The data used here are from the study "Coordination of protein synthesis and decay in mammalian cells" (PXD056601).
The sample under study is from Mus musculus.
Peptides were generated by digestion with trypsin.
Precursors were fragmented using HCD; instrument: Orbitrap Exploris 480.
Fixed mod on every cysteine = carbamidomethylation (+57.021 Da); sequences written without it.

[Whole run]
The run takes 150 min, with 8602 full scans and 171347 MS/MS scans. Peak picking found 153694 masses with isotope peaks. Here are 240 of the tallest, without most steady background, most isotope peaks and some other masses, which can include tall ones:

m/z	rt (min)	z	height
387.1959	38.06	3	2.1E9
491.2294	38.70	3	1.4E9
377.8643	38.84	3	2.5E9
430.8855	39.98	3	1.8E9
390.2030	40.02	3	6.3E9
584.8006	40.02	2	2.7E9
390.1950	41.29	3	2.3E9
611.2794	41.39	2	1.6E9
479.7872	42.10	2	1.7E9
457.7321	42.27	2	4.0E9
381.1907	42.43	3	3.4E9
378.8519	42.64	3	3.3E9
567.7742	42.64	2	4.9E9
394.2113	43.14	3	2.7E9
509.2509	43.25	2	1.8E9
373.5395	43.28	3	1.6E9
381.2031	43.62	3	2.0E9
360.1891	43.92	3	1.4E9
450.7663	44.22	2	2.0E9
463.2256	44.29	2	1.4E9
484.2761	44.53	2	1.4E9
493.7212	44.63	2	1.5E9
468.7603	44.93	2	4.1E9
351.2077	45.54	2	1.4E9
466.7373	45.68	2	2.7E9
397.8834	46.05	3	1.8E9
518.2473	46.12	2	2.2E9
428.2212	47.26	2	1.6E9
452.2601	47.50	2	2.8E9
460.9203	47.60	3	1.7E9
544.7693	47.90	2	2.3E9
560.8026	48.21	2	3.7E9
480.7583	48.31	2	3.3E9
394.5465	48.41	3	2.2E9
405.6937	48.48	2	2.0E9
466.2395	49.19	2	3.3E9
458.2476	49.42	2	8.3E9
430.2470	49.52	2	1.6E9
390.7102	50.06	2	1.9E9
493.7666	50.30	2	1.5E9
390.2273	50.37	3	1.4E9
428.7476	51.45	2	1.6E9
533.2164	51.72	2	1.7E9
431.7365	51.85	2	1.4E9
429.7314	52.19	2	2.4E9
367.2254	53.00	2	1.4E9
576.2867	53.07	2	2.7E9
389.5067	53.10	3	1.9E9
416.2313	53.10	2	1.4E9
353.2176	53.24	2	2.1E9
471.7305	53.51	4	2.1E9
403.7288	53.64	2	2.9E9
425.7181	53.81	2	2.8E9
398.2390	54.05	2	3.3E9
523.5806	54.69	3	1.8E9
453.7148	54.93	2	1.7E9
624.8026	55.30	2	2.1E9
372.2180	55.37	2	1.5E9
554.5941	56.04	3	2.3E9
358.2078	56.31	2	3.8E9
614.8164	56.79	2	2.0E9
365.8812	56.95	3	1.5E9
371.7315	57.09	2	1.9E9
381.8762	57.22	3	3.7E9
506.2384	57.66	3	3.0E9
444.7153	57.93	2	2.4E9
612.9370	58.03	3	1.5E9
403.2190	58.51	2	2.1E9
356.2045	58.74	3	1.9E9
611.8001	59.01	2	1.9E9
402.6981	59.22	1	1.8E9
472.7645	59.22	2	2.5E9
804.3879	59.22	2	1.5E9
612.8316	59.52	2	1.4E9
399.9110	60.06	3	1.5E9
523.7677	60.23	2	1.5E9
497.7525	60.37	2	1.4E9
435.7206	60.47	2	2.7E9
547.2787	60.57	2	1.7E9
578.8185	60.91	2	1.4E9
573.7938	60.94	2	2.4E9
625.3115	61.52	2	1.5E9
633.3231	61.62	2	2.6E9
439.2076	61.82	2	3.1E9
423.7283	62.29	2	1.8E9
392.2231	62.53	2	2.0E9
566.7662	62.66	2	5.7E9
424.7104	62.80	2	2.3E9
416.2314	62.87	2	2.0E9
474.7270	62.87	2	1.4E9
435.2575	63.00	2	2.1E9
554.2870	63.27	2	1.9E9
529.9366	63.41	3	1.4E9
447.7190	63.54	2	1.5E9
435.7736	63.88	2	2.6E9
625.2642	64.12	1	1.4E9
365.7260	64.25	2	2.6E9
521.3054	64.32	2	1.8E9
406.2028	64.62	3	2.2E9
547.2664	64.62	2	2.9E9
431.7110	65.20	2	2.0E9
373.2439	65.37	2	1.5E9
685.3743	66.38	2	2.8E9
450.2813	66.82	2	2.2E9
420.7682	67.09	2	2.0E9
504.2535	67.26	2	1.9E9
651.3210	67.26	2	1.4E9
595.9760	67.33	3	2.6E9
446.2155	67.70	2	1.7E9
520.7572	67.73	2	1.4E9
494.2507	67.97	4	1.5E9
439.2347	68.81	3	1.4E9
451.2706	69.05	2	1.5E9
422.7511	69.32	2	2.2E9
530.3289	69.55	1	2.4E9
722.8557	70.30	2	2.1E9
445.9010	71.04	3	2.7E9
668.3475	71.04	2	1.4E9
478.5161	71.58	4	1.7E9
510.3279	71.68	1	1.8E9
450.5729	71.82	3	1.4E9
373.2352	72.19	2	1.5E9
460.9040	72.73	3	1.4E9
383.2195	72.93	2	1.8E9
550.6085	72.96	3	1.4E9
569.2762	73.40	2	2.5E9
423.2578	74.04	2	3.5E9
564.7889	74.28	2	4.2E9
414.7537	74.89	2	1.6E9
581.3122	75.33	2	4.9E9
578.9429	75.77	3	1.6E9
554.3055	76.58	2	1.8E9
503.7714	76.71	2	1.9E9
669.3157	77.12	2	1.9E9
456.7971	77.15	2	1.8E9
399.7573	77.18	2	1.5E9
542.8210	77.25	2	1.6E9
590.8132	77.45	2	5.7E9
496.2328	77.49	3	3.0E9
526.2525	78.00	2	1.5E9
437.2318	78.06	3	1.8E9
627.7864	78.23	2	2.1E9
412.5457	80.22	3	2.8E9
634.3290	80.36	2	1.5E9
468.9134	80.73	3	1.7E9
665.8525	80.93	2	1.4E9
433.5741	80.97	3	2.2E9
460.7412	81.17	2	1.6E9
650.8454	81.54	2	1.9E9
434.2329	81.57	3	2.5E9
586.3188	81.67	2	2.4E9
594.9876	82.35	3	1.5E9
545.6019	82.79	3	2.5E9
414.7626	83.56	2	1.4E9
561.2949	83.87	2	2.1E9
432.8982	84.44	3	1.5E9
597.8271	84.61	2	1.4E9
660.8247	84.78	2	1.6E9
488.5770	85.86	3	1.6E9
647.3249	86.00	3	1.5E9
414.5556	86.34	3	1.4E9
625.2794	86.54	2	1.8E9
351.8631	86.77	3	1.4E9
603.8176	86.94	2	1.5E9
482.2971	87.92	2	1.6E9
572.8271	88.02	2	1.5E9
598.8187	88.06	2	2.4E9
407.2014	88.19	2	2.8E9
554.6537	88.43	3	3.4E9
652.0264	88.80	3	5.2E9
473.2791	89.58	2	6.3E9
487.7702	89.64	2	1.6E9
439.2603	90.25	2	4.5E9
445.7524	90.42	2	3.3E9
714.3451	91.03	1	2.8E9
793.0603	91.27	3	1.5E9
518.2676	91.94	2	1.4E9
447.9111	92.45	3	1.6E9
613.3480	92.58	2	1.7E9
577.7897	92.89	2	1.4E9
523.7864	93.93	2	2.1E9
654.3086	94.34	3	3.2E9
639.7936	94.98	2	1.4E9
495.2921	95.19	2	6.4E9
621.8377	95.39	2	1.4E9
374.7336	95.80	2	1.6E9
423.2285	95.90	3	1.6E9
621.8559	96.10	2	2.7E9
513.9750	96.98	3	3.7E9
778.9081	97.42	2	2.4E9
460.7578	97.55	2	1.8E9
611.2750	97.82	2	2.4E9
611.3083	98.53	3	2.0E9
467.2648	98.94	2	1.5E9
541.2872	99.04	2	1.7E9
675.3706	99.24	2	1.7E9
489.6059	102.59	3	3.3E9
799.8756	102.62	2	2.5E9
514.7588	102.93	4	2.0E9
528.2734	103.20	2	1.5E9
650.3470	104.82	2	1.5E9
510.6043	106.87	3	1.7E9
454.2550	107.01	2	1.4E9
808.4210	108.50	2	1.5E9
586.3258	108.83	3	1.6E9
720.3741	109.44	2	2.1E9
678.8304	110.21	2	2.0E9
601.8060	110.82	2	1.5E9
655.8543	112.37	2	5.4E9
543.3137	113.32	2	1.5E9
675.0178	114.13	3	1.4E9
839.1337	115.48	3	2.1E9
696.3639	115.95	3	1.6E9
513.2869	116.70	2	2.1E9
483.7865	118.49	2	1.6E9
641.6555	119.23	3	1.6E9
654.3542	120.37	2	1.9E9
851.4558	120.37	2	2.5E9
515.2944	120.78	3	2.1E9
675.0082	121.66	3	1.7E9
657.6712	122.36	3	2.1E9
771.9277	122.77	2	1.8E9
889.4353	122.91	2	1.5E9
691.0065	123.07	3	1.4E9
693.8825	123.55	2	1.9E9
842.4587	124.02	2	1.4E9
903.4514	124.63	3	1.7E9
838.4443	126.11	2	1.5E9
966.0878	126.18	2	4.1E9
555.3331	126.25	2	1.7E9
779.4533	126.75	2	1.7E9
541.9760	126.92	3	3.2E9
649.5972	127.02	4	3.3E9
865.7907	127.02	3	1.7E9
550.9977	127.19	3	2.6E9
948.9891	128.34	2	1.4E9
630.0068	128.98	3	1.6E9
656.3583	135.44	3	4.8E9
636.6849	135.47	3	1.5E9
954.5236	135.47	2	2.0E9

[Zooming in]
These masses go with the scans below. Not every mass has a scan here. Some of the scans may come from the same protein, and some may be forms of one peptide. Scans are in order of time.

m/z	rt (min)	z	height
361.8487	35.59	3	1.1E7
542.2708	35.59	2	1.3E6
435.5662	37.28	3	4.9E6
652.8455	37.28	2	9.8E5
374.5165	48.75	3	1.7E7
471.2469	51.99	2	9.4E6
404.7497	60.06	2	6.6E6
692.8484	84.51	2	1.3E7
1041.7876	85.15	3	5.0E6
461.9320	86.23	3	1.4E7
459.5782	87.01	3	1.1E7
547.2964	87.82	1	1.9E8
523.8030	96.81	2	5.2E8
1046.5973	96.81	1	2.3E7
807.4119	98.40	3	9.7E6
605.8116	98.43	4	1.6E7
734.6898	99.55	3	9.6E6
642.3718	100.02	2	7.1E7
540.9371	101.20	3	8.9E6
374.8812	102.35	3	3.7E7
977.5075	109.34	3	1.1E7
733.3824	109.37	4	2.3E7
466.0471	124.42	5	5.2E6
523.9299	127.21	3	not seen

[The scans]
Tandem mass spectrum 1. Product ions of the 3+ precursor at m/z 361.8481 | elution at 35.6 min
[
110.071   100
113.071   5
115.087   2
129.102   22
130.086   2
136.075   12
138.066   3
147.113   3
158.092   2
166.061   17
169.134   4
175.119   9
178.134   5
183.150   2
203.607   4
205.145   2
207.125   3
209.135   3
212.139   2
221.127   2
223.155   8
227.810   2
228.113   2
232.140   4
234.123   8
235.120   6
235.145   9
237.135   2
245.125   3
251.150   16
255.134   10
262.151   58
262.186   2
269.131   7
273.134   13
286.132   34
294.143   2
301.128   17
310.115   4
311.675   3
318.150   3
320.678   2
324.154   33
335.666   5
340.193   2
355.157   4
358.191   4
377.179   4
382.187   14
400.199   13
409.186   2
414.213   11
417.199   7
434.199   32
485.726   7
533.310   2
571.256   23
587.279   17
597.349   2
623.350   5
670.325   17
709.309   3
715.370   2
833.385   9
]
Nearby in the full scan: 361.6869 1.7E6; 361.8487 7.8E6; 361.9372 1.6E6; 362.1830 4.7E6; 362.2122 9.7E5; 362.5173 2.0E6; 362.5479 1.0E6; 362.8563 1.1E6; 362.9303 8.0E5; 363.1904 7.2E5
Peptide: LHYVHGDSR, probability 99%
Fragment annotation:
imm H	110.071
y2	262.151
y5(2+)	286.132
y8(3+)	324.154
y4	434.199
y5	571.256
y6	670.325
int. HY	301.128
b2	251.150
int. HY-28	273.134
int. HYV	400.199
imm Y	136.075
b3	414.213
y1	175.119
y7	833.385
a2	223.155
y8(2+)	485.726
y7(2+)	417.199
y6(2+)	335.666
y3	377.179
int. HGD	310.115
y2-17	245.125
int. VH	237.135
y1-17	158.092

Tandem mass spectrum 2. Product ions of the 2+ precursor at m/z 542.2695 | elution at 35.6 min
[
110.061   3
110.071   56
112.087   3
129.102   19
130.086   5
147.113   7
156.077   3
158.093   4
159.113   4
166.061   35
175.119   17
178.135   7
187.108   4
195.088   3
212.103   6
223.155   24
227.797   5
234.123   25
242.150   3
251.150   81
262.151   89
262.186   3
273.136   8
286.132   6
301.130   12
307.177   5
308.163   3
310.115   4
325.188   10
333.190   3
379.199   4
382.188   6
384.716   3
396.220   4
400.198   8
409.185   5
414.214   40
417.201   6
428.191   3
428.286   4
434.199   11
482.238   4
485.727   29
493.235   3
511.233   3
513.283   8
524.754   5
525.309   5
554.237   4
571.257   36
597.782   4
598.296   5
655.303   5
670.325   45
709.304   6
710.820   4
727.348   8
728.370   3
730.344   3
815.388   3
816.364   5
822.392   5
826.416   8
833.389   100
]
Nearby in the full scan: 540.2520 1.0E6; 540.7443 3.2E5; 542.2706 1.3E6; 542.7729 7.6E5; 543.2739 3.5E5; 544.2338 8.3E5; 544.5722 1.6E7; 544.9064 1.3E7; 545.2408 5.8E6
The same neutral mass as scan 1, in a different charge state and at about the same time. The peaks in common include that scan's y2, y4, y5, y5(2+), y6, y7, y7(2+) and y8(2+).
Peptide: LHYVHGDSR, probability 99%
Fragment annotation:
y7	833.389
y2	262.151
b2	251.150
imm H	110.071
y6	670.325
b3	414.214
y5	571.257
y8(2+)	485.727
a2	223.155
y1	175.119
int. HY	301.130
y4	434.199
int. HY-28	273.136
int. HYV	400.198
b4	513.283
y5(2+)	286.132
y7(2+)	417.201
y7-17	816.364
b7	822.392
int. VHGD	409.185
int. HGD	310.115
y1-17	158.093
imm R-17	112.087
int. HG	195.088

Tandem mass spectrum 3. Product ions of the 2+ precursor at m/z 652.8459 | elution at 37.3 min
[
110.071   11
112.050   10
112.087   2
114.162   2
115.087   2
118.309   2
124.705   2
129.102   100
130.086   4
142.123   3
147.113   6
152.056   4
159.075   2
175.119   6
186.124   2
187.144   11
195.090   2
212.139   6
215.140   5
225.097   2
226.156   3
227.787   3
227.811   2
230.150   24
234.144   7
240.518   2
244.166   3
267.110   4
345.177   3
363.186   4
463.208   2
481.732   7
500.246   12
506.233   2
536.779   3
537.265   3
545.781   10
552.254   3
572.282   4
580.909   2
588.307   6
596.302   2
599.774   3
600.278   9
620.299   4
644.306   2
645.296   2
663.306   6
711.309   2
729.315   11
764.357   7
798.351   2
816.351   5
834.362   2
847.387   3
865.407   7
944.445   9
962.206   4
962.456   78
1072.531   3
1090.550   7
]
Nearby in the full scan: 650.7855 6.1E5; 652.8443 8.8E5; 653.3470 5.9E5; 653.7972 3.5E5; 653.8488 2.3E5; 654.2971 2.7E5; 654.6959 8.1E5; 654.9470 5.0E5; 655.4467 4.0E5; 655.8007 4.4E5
Peptide: ITKPTTYHESK, probability 99%
Fragment annotation:
y1-18	129.102
y8	962.456
int. TK	230.150
y4	500.246
int. PTTYHE	729.315
imm H	110.071
a2	187.144
y9(2+)	545.781
int. PTTYH	600.278
y8-18	944.445
y6	764.357
y9	1090.550
y8(2+)	481.732
y7	865.407
y2	234.144
int. TK-18	212.139
y1	147.113
y5	663.306
b2	215.140
y1-17	130.086
y3	363.186
int. HE	267.110
int. KP	226.156
y3-18	345.177
y7-18	847.387
y9-17(2+)	537.265
y9-18(2+)	536.779
y9-18	1072.531
y10(2+)	596.302
y5-18	645.296

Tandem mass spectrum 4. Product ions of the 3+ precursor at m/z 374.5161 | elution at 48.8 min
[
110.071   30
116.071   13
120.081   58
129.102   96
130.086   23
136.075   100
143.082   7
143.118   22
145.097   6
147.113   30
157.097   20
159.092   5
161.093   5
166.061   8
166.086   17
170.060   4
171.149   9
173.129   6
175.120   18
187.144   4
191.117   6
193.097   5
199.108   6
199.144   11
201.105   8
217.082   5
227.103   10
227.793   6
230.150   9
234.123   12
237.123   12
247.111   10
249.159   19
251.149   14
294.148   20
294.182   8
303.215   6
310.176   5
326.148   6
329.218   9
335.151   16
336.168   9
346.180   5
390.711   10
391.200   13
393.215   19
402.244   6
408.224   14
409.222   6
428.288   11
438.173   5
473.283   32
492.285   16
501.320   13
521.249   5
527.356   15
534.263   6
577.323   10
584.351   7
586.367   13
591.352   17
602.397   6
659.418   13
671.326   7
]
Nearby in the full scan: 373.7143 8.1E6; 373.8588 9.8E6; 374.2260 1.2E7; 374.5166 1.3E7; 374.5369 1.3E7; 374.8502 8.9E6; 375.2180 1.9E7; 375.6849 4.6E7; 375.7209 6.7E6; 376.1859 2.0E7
Peptide: IHENGYNFK, probability 99%
Fragment annotation:
imm Y	136.075
y1-18	129.102
imm F	120.081
imm H	110.071
y1	147.113
y1-17	130.086
y3	408.224
b2	251.149
y3-17	391.200
y2	294.182
int. HENG	438.173

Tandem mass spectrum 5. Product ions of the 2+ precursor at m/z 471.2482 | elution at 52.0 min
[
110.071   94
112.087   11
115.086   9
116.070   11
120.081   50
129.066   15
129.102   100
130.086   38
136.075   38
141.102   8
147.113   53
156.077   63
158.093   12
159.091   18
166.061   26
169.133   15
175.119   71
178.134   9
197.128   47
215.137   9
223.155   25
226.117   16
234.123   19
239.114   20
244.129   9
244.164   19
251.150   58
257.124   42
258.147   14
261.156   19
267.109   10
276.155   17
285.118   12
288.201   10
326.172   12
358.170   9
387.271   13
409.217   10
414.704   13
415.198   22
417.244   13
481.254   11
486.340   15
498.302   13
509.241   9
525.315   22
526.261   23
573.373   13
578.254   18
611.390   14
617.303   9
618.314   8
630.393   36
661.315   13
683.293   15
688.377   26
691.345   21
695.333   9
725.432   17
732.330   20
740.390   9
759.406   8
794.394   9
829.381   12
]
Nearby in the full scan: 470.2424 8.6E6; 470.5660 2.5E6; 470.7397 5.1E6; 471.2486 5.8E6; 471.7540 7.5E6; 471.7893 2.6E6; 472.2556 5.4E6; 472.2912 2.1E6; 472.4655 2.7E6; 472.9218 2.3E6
Peptide: LHIGMENK, probability 85%
Fragment annotation:
y1-18	129.102
imm H	110.071
b2	251.150
y1	147.113
y1-17	130.086
a2	223.155
y6	691.345
y2	261.156
y5	578.254
y7(2+)	414.704
y2-17	244.129

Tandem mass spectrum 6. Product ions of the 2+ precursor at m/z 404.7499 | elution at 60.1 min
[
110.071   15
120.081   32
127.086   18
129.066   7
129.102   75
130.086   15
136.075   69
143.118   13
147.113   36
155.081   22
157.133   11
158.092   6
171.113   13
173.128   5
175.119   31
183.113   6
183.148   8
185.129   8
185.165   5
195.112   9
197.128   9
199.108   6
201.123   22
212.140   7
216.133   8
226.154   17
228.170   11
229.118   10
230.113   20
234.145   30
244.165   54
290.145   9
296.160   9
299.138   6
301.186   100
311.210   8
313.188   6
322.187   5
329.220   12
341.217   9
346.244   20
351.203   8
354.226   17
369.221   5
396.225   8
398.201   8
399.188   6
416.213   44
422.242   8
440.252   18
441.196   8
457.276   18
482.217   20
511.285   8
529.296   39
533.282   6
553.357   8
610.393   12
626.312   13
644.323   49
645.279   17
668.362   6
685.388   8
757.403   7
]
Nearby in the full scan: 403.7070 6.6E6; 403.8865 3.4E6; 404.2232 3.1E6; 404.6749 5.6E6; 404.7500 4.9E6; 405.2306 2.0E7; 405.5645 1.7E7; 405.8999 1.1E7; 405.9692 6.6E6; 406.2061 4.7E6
Peptide: TPGPVLPK, probability 55%
Fragment annotation:
y1-18	129.102
y2	244.165
y1	147.113
y2-18	226.154
y7(2+)	354.226
y1-17	130.086
a2	171.113
y6	610.393
b2	199.108
Further peaks fit a co-eluting peptide: KVTQLDLDGPK, 3+, precursor 405.23. Ions: b2 228.170, y3 301.186, b3 329.220, y4 416.213, b4 457.276, y5 529.296, y6 644.323, b6 685.388, y7 757.403

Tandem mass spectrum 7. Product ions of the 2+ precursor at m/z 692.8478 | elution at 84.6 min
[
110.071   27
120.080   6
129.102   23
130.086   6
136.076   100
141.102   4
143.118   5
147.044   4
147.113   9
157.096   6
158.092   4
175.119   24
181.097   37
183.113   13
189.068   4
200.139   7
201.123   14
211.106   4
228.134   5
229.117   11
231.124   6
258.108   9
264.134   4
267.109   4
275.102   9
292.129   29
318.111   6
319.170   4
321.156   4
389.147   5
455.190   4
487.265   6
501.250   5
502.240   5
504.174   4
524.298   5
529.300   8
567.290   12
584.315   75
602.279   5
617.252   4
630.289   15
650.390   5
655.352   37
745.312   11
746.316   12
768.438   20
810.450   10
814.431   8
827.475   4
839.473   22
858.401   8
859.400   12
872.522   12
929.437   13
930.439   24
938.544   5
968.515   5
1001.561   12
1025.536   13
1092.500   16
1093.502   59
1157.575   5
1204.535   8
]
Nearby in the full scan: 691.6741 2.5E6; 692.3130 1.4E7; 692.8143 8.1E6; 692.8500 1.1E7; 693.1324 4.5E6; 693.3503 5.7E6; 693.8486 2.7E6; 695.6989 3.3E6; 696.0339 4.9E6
Peptide: LDMGEALAPPSQR, probability 99%
Fragment annotation:
y5	584.315
y6	655.352
y1	175.119
y8	839.473
y7	768.438
a2	201.123
y10	1025.536
y5-17	567.290
b2	229.117
int. GEA	258.108
int. MGE	318.111
y4	487.265
y9	968.515
int. MGEA	389.147
y6-18(2+)	319.170
b2-18	211.106
y1-17	158.092
Further peaks fit a co-eluting peptide: YQYAIDEYYR, 2+, precursor 692.31. Ions: b2 292.129, b3 455.190, y4 630.289, y5 745.312, y6 858.401, y7 929.437, y8 1092.500

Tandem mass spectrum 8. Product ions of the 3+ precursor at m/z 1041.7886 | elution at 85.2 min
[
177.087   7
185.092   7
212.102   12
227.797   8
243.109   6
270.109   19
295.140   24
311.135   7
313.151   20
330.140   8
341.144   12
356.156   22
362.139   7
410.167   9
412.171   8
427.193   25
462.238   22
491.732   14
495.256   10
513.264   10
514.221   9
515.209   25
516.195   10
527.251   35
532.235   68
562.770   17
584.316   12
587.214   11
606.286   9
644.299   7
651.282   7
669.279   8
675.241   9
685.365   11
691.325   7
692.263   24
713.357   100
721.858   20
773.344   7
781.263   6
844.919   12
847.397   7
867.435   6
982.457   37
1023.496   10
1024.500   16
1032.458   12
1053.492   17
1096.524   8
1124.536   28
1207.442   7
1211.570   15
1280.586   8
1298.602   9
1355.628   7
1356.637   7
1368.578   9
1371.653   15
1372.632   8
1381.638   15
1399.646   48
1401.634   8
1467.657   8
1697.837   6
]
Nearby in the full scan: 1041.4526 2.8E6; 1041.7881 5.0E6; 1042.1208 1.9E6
Peptide: ALRDGAEPGDAASSTPNTVTMEMQCPSGNAS picked at isotope +1, probability 85%
Fragment annotation:
b7	713.357
y6	532.235
b15	1399.646
b10	982.457
b11(2+)	527.251
b12	1124.536
int. PSGNA	427.193
y6-17	515.209
y7	692.263
int. TPN-18	295.140
int. PSGN	356.156
int. TPN	313.151
int. PGD	270.109
b12(2+)	562.770
b11	1053.492
b13	1211.570
b15-18	1381.638
a15	1371.653
b10(2+)	491.732
int. PN	212.102
int. PGDA	341.144
b6	584.316
a7	685.365
int. PNTVT	513.264
y7-17	675.241
b14	1298.602
b13(2+)	606.286
y6-18	514.221
b14-18	1280.586
y4-18	330.140
y2	177.087
b18-18(2+)	847.397
int. PS	185.092
b15-18(2+)	691.325
int. TME	362.139
b9	867.435
int. GNA	243.109

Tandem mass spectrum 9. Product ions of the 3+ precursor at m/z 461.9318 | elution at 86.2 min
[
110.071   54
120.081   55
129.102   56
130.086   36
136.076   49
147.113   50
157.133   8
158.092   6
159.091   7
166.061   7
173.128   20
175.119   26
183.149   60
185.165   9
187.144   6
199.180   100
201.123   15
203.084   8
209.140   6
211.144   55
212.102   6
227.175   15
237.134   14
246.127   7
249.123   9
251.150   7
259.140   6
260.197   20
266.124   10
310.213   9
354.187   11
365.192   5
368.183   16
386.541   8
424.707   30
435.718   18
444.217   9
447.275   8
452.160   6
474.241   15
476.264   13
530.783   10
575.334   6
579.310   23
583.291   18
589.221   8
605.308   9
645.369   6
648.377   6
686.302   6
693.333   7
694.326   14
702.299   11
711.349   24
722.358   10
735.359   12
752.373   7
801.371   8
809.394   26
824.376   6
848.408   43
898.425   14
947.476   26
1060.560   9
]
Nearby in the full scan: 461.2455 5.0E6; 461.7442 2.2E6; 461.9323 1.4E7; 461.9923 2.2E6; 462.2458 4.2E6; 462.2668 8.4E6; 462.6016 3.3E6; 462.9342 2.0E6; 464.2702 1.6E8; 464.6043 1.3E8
Peptide: LLPLVHQCYLK, probability 99%
Fragment annotation:
a2	199.180
int. LP-28	183.149
y1-18	129.102
int. LP	211.144
imm H	110.071
y1	147.113
imm Y	136.076
y6	848.408
y1-17	130.086
y6(2+)	424.707
y7	947.476
y5	711.349
y9(2+)	579.310
y2	260.197
y4	583.291
b2	227.175
y7(2+)	474.241
y5-17	694.326
int. VH	237.134
int. PLVHQC	735.359
y8(2+)	530.783
int. HQ	266.124
y8	1060.560
int. PLV	310.213
int. PLVH	447.275
int. HQCY	589.221
y9(3+)	386.541
int. QCY	452.160
int. VH-28	209.140
int. VHQ	365.192

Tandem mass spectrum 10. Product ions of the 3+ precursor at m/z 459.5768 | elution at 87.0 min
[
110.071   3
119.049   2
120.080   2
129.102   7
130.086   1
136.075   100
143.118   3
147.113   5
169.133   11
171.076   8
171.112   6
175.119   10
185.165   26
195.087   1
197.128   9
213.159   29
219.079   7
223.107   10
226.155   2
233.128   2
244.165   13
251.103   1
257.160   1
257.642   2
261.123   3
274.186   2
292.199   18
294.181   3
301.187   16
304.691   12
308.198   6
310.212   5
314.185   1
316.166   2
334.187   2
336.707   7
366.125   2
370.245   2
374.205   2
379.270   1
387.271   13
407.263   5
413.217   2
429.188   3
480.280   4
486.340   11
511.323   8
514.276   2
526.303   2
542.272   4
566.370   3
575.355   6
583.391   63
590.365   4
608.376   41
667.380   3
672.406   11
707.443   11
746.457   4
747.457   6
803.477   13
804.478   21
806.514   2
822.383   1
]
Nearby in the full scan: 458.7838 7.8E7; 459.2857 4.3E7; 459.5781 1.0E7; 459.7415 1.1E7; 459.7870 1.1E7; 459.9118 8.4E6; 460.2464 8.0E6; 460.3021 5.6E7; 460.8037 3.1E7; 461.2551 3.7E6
Peptide: YAHGLISDYIPK, probability 90%
Fragment annotation:
imm Y	136.075
y2	244.165
y1-18	129.102
y1	147.113
b5	542.272
imm H	110.071
b4	429.188
a5	514.276
int. YIP	374.205
y2-18	226.155
y1-17	130.086
Further peaks fit a co-eluting peptide: IVVPPLPGK, 2+, precursor 460.30. Ions: b2 213.159, y3 301.187, y5 511.323, y6 608.376, y7 707.443, y8 806.514

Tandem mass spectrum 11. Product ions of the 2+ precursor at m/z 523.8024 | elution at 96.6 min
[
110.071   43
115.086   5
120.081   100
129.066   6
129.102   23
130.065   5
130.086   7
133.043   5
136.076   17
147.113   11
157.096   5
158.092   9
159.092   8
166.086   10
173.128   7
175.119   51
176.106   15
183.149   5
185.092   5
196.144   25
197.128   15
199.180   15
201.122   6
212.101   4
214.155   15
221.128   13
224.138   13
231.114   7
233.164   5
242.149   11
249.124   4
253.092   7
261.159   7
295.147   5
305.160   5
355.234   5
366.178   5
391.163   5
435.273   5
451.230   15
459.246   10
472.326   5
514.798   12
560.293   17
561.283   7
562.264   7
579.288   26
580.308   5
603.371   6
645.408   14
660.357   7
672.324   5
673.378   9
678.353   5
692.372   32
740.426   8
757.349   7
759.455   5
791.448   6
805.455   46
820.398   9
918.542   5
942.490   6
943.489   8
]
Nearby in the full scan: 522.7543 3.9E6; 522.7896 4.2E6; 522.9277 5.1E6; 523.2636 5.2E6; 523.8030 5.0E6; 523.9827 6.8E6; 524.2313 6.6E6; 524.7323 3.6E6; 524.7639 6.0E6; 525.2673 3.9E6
Peptide: QLLLQFER, probability 99%
Fragment annotation:
imm F	120.081
y1	175.119
y6	805.455
y5	692.372
y4	579.288
a2	214.155
y3	451.230
b2-18	224.138
precursor-18(2+)	514.798
b2	242.149
y1-17	158.092
y4-17	562.264
y4-18	561.283
b3	355.234
y7	918.542

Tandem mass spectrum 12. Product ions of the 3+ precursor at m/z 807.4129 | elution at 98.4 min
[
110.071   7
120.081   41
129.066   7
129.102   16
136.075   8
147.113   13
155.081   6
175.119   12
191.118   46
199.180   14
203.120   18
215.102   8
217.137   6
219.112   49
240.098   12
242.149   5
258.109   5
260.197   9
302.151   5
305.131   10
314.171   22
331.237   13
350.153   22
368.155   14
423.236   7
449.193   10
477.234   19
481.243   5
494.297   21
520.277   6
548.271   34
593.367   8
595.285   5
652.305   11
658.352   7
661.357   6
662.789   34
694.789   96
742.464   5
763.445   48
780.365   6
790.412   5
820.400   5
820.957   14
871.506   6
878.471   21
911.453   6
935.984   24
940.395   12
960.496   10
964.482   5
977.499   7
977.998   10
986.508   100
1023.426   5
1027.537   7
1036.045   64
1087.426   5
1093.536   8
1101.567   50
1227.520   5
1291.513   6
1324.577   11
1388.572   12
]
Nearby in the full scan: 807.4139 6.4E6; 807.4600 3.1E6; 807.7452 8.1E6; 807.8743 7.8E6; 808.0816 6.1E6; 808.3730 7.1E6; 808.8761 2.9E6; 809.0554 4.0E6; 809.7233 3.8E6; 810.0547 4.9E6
Peptide: AFMVTDDDIRKQEELVQQVR, probability 99%
Fragment annotation:
y16(2+)	986.508
y17(2+)	1036.045
y18(2+)	1101.567
b2	219.112
y12(2+)	763.445
a2	191.118
imm F	120.081
y15(2+)	935.984
b3	350.153
y14(2+)	878.471
y13(2+)	820.957
y1	175.119
int. QE-18	240.098
y16-17(2+)	977.998
y17-17(2+)	1027.537
y16-18(2+)	977.499
y7	871.506
int. QE	258.109
y6	742.464
Further peaks fit a co-eluting peptide: IIPGFM(ox)CQGGDFTR, 2+, precursor 807.87. Ions: y3 423.236, y5 595.285, y6 652.305, y7 780.365, y8 940.395, y9 1087.426, y11 1291.513, y12 1388.572

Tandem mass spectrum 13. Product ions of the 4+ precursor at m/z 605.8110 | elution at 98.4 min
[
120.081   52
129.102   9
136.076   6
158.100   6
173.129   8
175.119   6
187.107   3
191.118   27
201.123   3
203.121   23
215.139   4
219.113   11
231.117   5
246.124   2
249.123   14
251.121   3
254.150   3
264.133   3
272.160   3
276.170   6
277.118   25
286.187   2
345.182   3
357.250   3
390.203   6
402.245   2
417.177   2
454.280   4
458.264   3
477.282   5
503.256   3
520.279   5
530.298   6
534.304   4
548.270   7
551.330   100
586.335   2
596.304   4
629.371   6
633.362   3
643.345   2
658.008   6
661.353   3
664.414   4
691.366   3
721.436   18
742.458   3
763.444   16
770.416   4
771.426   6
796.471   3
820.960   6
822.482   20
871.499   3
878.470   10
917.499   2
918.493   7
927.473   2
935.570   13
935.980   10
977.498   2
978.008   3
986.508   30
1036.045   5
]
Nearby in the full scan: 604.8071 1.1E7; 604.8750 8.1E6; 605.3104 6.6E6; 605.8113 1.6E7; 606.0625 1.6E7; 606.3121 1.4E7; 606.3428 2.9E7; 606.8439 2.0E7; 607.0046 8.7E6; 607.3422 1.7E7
The same neutral mass as scan 12, at another charge and at about the same time. Recurring here: that scan's y6, y7, y12(2+), y13(2+), y14(2+), y15(2+), y16(2+) and y17(2+).
Peptide: AFMVTDDDIRKQEELVQQVR, probability 99%
Fragment annotation:
imm F	120.081
y16(2+)	986.508
a2	191.118
y12(2+)	763.444
b2	219.113
y15(2+)	935.980
y14(2+)	878.470
y1	175.119
y16(3+)	658.008
y5	629.371
y13(2+)	820.960
y17(2+)	1036.045
y6	742.458
y16-18(2+) M+1	978.008
y7	871.499
y15-17(2+)	927.473
y16-18(2+)	977.498
y3	402.245

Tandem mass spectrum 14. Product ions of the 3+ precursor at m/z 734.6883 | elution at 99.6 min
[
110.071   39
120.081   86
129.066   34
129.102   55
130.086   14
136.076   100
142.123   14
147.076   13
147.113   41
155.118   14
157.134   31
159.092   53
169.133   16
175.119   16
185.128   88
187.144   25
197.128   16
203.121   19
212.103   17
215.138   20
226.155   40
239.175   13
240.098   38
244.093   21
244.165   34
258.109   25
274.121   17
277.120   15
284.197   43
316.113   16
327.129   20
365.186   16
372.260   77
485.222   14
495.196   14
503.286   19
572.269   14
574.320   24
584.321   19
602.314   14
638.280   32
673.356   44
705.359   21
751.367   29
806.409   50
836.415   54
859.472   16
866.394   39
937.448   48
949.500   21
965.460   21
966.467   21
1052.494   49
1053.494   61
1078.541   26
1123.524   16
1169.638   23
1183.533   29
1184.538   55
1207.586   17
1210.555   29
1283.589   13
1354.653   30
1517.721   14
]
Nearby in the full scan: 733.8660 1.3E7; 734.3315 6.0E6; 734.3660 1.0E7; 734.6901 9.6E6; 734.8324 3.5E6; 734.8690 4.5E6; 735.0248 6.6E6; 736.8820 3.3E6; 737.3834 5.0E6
Peptide: LTNENLYFEELYADDPKK, probability 99%
Fragment annotation:
imm Y	136.076
imm F	120.081
y3	372.260
y1-18	129.102
y7	836.415
y15(2+)	937.448
y6	673.356
y1	147.113
y11	1354.653
y9	1078.541
a2	187.144
y8	949.500
b2	215.138
y10	1207.586
b2-18	197.128
b5	572.269
y5	602.314
y1-17	130.086
y12	1517.721

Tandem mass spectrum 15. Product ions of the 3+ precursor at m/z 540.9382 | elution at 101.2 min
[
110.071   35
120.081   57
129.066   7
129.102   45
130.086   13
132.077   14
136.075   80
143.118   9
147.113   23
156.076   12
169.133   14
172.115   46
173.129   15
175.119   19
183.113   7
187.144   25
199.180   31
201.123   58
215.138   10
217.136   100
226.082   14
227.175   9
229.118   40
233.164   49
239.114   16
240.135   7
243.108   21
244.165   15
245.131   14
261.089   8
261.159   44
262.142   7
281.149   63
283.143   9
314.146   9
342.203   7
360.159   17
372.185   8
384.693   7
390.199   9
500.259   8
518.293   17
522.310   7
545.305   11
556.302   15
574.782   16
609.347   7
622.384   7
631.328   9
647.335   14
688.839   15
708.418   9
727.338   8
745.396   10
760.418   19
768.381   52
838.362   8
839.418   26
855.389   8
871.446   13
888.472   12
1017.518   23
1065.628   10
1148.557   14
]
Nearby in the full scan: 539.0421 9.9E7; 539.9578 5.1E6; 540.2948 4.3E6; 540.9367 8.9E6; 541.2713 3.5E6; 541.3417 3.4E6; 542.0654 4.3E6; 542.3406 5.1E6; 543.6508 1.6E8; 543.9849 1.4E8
Peptide: MIDLMEQLEKQDK, probability 99%
Fragment annotation:
a2	217.136
y1-18	129.102
y8	1017.518
y1	147.113
y6	760.418
b3	360.159
y4	518.293
y9(2+)	574.782
y11(2+)	688.839
y9	1148.557
b2	245.131
y5	647.335
y7-17	871.446
y1-17	130.086
y7	888.472
y3	390.199
y10(2+)	631.328
y3-18	372.185
y8-18(2+)	500.259
int. IDL	342.203
y2	262.142

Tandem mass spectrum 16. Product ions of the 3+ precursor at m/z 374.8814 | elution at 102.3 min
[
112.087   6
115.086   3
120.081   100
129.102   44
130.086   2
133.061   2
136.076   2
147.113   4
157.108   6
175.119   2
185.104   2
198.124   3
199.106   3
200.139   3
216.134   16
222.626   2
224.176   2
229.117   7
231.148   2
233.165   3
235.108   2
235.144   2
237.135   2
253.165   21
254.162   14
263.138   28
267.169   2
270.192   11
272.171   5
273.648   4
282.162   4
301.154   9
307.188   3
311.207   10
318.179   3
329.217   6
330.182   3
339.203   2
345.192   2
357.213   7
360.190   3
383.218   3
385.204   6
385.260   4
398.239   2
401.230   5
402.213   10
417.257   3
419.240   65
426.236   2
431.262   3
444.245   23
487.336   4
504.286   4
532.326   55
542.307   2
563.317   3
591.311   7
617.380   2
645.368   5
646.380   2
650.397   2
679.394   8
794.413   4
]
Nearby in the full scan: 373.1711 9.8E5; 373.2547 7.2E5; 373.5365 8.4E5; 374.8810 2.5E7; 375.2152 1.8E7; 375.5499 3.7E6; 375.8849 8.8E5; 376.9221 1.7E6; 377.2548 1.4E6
Peptide: KSIFQKSER, probability 65%
Fragment annotation:
imm F	120.081
b2	216.134
b3-18	311.207
b3	329.217
imm R-17	112.087
y1-18	157.108
b7-18(2+)	401.230
y6	794.413
b2-18	198.124
b2-17	199.106
y1	175.119

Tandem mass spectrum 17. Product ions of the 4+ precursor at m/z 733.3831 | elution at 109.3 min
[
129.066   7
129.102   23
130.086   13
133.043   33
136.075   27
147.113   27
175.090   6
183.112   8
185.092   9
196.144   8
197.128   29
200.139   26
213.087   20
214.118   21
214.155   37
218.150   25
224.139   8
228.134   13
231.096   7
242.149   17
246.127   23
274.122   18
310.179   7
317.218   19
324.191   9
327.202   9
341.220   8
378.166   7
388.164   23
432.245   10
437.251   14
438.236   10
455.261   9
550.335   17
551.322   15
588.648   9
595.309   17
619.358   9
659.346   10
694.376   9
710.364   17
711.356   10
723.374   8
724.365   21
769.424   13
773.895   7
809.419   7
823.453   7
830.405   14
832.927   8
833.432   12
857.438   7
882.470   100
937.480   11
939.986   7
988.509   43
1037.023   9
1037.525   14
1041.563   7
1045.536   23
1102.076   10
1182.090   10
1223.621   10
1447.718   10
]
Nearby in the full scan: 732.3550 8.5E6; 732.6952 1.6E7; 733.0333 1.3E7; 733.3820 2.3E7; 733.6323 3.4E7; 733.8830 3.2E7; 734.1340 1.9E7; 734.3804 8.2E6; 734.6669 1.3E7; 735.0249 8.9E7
Peptide: QLVNICINPDPEKRPDIAYVYDVAK, probability 99%
Fragment annotation:
y15(2+)	882.470
y17(2+)	988.509
a2	214.155
imm C(cam)	133.043
imm Y	136.075
y1	147.113
y2-18	200.139
y2	218.150
y18(2+)	1045.536
int. IC-28	246.127
y1-18	129.102
int. NIC	388.164
int. VN	214.118
int. PD	213.087
y3	317.218
int. IC	274.122
y5	595.309
b6-18	710.364
b2	242.149
b5-18	550.335
b5-17	551.322
y18-17(2+) M+1	1037.525
b4-18	437.251
int. NI	228.134
y13(2+)	769.424
y1-17	130.086
b6-17	711.356
y17(3+)	659.346
y19(2+)	1102.076
y4	432.245
b4-17	438.236
y20(2+)	1182.090
int. LVN	327.202
y18-17(2+)	1037.023
b4	455.261
y15(3+)	588.648
b3-17	324.191
int. PD-28	185.092
y6	694.376
b2-18	224.139
b3	341.220
int. PDPEKR	723.374
int. VYD	378.166
y9	1041.563
y7	857.438
b7-18	823.453
y16(2+)	939.986

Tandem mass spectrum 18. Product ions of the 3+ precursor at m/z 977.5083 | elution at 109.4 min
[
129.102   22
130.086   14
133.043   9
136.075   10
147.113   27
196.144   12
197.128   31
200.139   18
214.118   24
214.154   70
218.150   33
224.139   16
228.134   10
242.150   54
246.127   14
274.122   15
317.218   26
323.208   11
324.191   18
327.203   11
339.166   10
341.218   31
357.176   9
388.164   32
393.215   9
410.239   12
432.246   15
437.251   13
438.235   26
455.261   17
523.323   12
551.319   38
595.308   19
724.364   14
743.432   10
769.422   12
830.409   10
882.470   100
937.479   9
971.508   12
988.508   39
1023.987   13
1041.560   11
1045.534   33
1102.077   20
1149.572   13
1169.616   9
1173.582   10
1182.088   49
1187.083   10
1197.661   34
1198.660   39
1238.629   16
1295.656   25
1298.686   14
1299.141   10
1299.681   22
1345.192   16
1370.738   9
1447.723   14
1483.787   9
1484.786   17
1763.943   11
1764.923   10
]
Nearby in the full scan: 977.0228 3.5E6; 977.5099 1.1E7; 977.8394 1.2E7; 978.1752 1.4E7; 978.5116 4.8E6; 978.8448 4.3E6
Same neutral mass as scan 17, at another charge and at about the same time. The peaks in common include that scan's y5, y9, y13(2+), y15(2+), y17(2+), y18(2+), y19(2+) and y20(2+).
Peptide: QLVNICINPDPEKRPDIAYVYDVAK, probability 99%
Fragment annotation:
y15(2+)	882.470
a2	214.154
b2	242.150
y20(2+)	1182.088
y17(2+)	988.508
b5-17	551.319
y2	218.150
y18(2+)	1045.534
int. NIC	388.164
b3	341.218
y1	147.113
y3	317.218
b4-17	438.235
y22(2+)	1295.656
int. VN	214.118
y1-18	129.102
y19(2+)	1102.077
y5	595.308
b3-17	324.191
y2-18	200.139
b4	455.261
b2-18	224.139
y21(2+)	1238.629
y23(2+)	1345.192
y4	432.246
int. IC	274.122
y1-17	130.086
int. IC-28	246.127
b4-18	437.251
b10-18	1149.572
y13(2+)	769.422
precursor-18(3+)	971.508
b3-18	323.208
y9	1041.560
y15	1763.943
int. LVN	327.203
b22-17(2+)	1299.141
y20-17(2+)	1173.582
int. NI	228.134
imm Y	136.075
imm C(cam)	133.043

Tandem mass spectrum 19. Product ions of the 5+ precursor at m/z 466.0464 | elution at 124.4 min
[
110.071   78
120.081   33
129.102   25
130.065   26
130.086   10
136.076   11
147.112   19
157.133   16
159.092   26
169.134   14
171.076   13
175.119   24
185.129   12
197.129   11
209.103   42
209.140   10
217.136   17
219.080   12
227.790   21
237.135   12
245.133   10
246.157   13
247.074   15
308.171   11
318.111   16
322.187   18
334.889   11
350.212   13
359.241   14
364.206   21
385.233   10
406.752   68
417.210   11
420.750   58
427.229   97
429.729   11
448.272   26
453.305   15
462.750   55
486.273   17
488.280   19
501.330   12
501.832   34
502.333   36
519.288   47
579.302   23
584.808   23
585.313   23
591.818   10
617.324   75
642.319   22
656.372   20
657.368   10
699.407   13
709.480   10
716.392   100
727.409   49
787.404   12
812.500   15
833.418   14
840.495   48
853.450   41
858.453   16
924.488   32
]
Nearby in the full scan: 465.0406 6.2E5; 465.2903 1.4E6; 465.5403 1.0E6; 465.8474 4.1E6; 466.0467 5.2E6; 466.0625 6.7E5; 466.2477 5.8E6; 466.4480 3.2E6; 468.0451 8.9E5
Peptide: KRLEEALMADMLAHVEELAR picked at isotope +1, probability 99%
Fragment annotation:
y6	716.392
y7(2+)	427.229
imm H	110.071
y5	617.324
b7(2+)	420.750
y8(2+)	462.750
b6	727.409
b7	840.495
y9(2+)	519.288
int. AH	209.103
y7	853.450
y8	924.488
y1	175.119
y10(2+) M+1	585.313
b10(2+)	579.302
y10(2+)	584.808
y11(2+)	642.319
b6(2+)	364.206
b5	656.372
y4	488.280
int. LAH	322.187
int. LM-28	217.136
b8(2+)	486.273
int. AL-28	157.133
int. MAD	318.111
int. DM	247.074
a7	812.500
y3	359.241
y2	246.157
int. DM-28	219.080
int. HV	237.135
int. AL	185.129
int. AHV	308.171
int. LM	245.133
int. HV-28	209.140

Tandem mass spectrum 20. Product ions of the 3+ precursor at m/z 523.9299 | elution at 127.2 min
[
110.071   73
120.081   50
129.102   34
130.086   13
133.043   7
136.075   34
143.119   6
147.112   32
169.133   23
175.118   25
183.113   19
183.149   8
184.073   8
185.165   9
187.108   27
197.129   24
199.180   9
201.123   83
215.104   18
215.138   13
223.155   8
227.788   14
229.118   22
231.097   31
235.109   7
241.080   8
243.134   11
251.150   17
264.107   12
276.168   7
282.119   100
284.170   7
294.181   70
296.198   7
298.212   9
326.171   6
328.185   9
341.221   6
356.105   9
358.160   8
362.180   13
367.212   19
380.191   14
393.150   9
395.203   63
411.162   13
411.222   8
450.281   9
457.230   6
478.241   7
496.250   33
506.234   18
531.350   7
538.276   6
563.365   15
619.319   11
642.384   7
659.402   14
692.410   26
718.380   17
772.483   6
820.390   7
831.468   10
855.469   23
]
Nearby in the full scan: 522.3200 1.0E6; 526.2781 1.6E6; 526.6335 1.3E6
Peptide: DLEEDLYELFKR, probability 99%
Fragment annotation:
a2	201.123
imm F	120.081
imm Y	136.075
y5	692.410
y1	175.118
y6	855.469
b2	229.118
y4	563.365
y3	450.281
b3	358.160

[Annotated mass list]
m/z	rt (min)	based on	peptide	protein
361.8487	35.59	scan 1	LHYVHGDSR	Lrrc14
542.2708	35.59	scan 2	LHYVHGDSR	Lrrc14
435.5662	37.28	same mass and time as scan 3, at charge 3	ITKPTTYHESK	Adarb1
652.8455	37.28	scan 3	ITKPTTYHESK	Adarb1
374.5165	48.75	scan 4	IHENGYNFK	Nek7 (or a close relative)
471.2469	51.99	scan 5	LHIGMENK	Myo5a
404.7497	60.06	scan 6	TPGPVLPK (uncertain)	Adarb1, if the peptide is right
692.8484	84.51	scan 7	LDMGEALAPPSQR	Pelp1
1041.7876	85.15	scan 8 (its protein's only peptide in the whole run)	ALRDGAEPGDAASSTPNTVTMEMQCPSGNAS picked at isotope +1	Mrgprf (rests on one peptide)
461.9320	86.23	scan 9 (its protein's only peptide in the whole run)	LLPLVHQCYLK	Glrx2 (rests on one peptide)
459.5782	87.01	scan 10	YAHGLISDYIPK	Rnaseh2b
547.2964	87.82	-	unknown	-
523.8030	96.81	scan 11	QLLLQFER	Pi4k2a
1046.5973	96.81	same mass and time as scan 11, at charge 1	QLLLQFER	Pi4k2a
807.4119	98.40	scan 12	AFMVTDDDIRKQEELVQQVR	Mbd3
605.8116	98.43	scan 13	AFMVTDDDIRKQEELVQQVR	Mbd3
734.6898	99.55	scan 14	LTNENLYFEELYADDPKK	Myo5a
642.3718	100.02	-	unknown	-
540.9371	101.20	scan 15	MIDLMEQLEKQDK	Myo5a
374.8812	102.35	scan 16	KSIFQKSER (uncertain)	Adarb1, if the peptide is right
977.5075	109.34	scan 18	QLVNICINPDPEKRPDIAYVYDVAK	Nek7
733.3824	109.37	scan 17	QLVNICINPDPEKRPDIAYVYDVAK	Nek7
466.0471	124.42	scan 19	KRLEEALMADMLAHVEELAR picked at isotope +1	Mbd3
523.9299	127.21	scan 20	DLEEDLYELFKR	Pi4k2a

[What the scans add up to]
- Scans 4, 17 and 18: 2 peptides of Serine/threonine-protein kinase Nek7 (Nek7, Q9ES74). These scans cover residues 208-216 and 269-293 of its 302 residues. 1 of the peptides could also come from a close relative.
- Scans 5, 14 and 15: 3 peptides of Unconventional myosin-Va (Myo5a, Q99104). These scans cover residues 921-928, 1381-1398 and 1410-1422 of its 1853 residues.
- Scans 11 and 20: 2 peptides of Phosphatidylinositol 4-kinase type 2-alpha (Pi4k2a, Q2TBE6). These scans cover residues 289-296 and 396-407 of its 479 residues.
- Scans 12, 13 and 19: 2 peptides of Methyl-CpG-binding domain protein 3 (Mbd3, Q9Z2D8). These scans cover residues 217-256 of its 285 residues.